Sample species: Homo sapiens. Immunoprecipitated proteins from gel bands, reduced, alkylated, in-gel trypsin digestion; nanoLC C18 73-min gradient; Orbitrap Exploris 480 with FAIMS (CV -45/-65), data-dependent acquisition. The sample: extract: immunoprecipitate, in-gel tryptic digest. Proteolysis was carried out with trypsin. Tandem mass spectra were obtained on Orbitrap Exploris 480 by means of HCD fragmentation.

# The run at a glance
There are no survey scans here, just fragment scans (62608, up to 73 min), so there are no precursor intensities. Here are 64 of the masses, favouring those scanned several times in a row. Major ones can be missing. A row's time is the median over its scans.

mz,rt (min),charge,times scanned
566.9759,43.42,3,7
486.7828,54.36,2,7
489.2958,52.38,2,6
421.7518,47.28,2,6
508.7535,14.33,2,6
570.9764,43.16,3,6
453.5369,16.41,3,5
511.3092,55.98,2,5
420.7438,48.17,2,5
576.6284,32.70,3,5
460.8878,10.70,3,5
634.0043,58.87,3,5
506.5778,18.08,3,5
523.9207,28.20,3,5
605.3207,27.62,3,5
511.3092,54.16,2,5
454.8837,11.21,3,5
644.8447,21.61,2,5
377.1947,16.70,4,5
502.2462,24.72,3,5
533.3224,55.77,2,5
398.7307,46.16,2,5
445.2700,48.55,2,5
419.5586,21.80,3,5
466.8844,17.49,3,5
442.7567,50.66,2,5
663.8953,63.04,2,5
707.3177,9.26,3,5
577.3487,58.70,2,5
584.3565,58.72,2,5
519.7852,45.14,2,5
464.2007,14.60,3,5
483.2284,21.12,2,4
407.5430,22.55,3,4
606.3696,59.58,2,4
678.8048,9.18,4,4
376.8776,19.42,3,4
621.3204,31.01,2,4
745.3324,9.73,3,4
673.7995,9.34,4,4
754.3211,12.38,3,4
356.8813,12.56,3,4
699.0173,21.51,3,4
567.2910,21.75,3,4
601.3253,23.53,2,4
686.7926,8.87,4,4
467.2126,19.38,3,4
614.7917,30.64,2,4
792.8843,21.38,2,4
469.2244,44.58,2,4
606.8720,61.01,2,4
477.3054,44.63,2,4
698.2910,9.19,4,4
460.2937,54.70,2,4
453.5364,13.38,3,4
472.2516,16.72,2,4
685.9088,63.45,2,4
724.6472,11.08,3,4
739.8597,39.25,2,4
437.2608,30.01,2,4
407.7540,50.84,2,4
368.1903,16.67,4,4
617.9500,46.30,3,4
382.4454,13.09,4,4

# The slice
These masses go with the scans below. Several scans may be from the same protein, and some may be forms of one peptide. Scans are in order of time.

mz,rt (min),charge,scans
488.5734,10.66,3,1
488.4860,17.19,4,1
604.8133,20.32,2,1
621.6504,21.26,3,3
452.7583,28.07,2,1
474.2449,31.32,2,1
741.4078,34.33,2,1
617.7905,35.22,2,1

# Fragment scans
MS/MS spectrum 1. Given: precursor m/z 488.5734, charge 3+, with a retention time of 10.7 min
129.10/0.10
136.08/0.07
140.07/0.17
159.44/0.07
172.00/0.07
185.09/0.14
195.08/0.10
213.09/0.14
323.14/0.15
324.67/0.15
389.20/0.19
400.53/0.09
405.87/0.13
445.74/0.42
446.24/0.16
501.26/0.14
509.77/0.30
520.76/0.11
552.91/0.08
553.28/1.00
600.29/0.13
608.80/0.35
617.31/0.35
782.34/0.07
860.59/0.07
Candidate: ETQSQLETERSR - 0.99
Source protein: Desmoplakin (DSP, P15924)
Fragment annotation:
213.09  b2-H2O
324.67  y5++
389.20  y6++
445.74  y7++
509.77  y8++
553.28  y9++
608.80  y10-NH3++
617.31  y10++

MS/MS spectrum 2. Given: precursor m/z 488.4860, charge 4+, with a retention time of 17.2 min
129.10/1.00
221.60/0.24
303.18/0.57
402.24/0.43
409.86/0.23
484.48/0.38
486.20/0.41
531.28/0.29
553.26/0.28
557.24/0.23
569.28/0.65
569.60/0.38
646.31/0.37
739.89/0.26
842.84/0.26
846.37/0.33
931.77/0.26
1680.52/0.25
Candidate: M[Oxidation]VQE[Dehydrated]AEKYKAEDEVQR - 0.70 / M[Oxidation]VQEAE[Dehydrated]KYKAEDEVQR - 0.15
Source protein: Heat shock 70 kDa protein 1A (HSPA1A, P0DMV8)
Fragment annotation for the first candidate:
303.18  y2
402.24  y3
486.20  b4
531.28  y4
553.26  b9++
557.24  b5
569.28  y9++
646.31  y5

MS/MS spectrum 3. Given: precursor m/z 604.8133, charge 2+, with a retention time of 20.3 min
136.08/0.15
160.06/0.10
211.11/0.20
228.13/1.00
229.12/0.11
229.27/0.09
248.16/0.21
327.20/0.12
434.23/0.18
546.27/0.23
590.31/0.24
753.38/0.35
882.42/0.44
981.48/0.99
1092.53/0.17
Candidate: VQVEYK[Formyl]GETK - 0.90
Source protein: Heat shock cognate 71 kDa protein (HSPA8, P11142) (or a close relative)
Fragment annotation:
136.08  imm(Y)
211.11  b2-NH3
228.13  b2
229.12  int VE
248.16  y2
327.20  b3
434.23  y4
546.27  y9-H2O++
590.31  y5
753.38  y6
882.42  y7
981.48  y8
1092.53  y9-NH3

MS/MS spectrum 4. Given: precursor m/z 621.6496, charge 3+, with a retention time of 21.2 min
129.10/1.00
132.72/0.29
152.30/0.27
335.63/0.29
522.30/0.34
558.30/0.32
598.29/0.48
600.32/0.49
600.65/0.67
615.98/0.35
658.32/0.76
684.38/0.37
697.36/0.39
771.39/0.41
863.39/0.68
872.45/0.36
Candidate: RETGVDLTKDNM[Oxidation]ALQR - 0.85
Source protein: Stress-70 protein, mitochondrial (HSPA9, P38646)
Fragment annotation:
558.30  b10++
600.32  p-CH4SO+++
615.98  p-NH3+++
658.32  b6
771.39  b7
863.39  y7
872.45  b8

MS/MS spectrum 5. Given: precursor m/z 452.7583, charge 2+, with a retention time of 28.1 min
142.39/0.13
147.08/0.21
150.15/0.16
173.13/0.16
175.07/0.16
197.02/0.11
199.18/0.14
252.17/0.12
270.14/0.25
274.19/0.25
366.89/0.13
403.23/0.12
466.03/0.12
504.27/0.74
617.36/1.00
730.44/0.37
Candidate: SSIITEVR - 0.99
Source protein: Keratin, type II cytoskeletal 78 (KRT78, Q8N1N4) (or a close relative), a common contaminant
Fragment annotation:
147.08  a2
175.07  b2
270.14  b3-H2O
274.19  y2
403.23  y3
504.27  y4
617.36  y5
730.44  y6

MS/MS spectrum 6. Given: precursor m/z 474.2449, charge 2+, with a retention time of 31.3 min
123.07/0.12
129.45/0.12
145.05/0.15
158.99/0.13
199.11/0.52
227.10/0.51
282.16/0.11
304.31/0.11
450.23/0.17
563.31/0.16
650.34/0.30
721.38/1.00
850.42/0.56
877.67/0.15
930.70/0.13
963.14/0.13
Candidate: PEASISTSR - 0.99
Source protein: 5-taurinomethyluridine-[tRNA] synthase subunit MTO1, mitochondrial (MTO1, Q9Y2Z2)
Fragment annotation:
199.11  a2
227.10  b2
282.16  y5++
450.23  y4
563.31  y5
650.34  y6
721.38  y7
850.42  y8

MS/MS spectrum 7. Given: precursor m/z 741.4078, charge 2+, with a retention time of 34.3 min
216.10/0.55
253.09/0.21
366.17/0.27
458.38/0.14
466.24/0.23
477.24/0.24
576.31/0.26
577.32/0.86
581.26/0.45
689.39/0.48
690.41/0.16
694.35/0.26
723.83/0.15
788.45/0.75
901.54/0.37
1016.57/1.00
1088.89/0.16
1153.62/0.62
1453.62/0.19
Candidate: SQIHDIVLVGGSTR - 0.99
Source protein: Heat shock cognate 71 kDa protein (HSPA8, P11142)
Fragment annotation:
216.10  b2
253.09  int HD
366.17  int IHD
466.24  b4
477.24  y5
576.31  y6
577.32  y11++
581.26  b5
689.39  y7
694.35  b6
788.45  y8
901.54  y9
1016.57  y10
1153.62  y11

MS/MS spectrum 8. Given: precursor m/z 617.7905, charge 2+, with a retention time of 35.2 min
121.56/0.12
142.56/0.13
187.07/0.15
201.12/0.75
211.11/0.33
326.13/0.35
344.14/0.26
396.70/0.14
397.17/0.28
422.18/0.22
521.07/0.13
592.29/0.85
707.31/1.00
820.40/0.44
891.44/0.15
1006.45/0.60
Candidate: EVDALDGLC[Carbamidomethyl]SR - 0.99
Source protein: 5-taurinomethyluridine-[tRNA] synthase subunit MTO1, mitochondrial (MTO1, Q9Y2Z2)
Fragment annotation:
187.07  int DA
201.12  a2
211.11  b2-H2O
326.13  b3-H2O
344.14  b3
397.17  b4-H2O
422.18  y3
592.29  y5
707.31  y6
820.40  y7
891.44  y8
1006.45  y9

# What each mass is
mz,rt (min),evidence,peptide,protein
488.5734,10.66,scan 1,ETQSQLETERSR,DSP
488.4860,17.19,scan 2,M[Oxidation]VQE[Dehydrated]AEKYKAEDEVQR (site uncertain),HSPA1A
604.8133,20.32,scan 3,VQVEYK[Formyl]GETK,HSPA8 (or a close relative)
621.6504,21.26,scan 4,RETGVDLTKDNM[Oxidation]ALQR,HSPA9
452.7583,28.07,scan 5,SSIITEVR,"KRT78 (or a close relative), a contaminant"
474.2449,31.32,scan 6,PEASISTSR,MTO1
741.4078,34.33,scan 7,SQIHDIVLVGGSTR,HSPA8
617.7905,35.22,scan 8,EVDALDGLC[Carbamidomethyl]SR,MTO1

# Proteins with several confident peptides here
- Scans 3 and 7: 2 peptides of Heat shock cognate 71 kDa protein (HSPA8, P11142). These scans cover residues 103-112 and 329-342 of its 646 residues. 1 of the peptides could also come from a close relative.
- Scans 6 and 8: 2 peptides of 5-taurinomethyluridine-[tRNA] synthase subunit MTO1, mitochondrial (MTO1, Q9Y2Z2). These scans cover residues 92-102 and 558-566 of its 717 residues.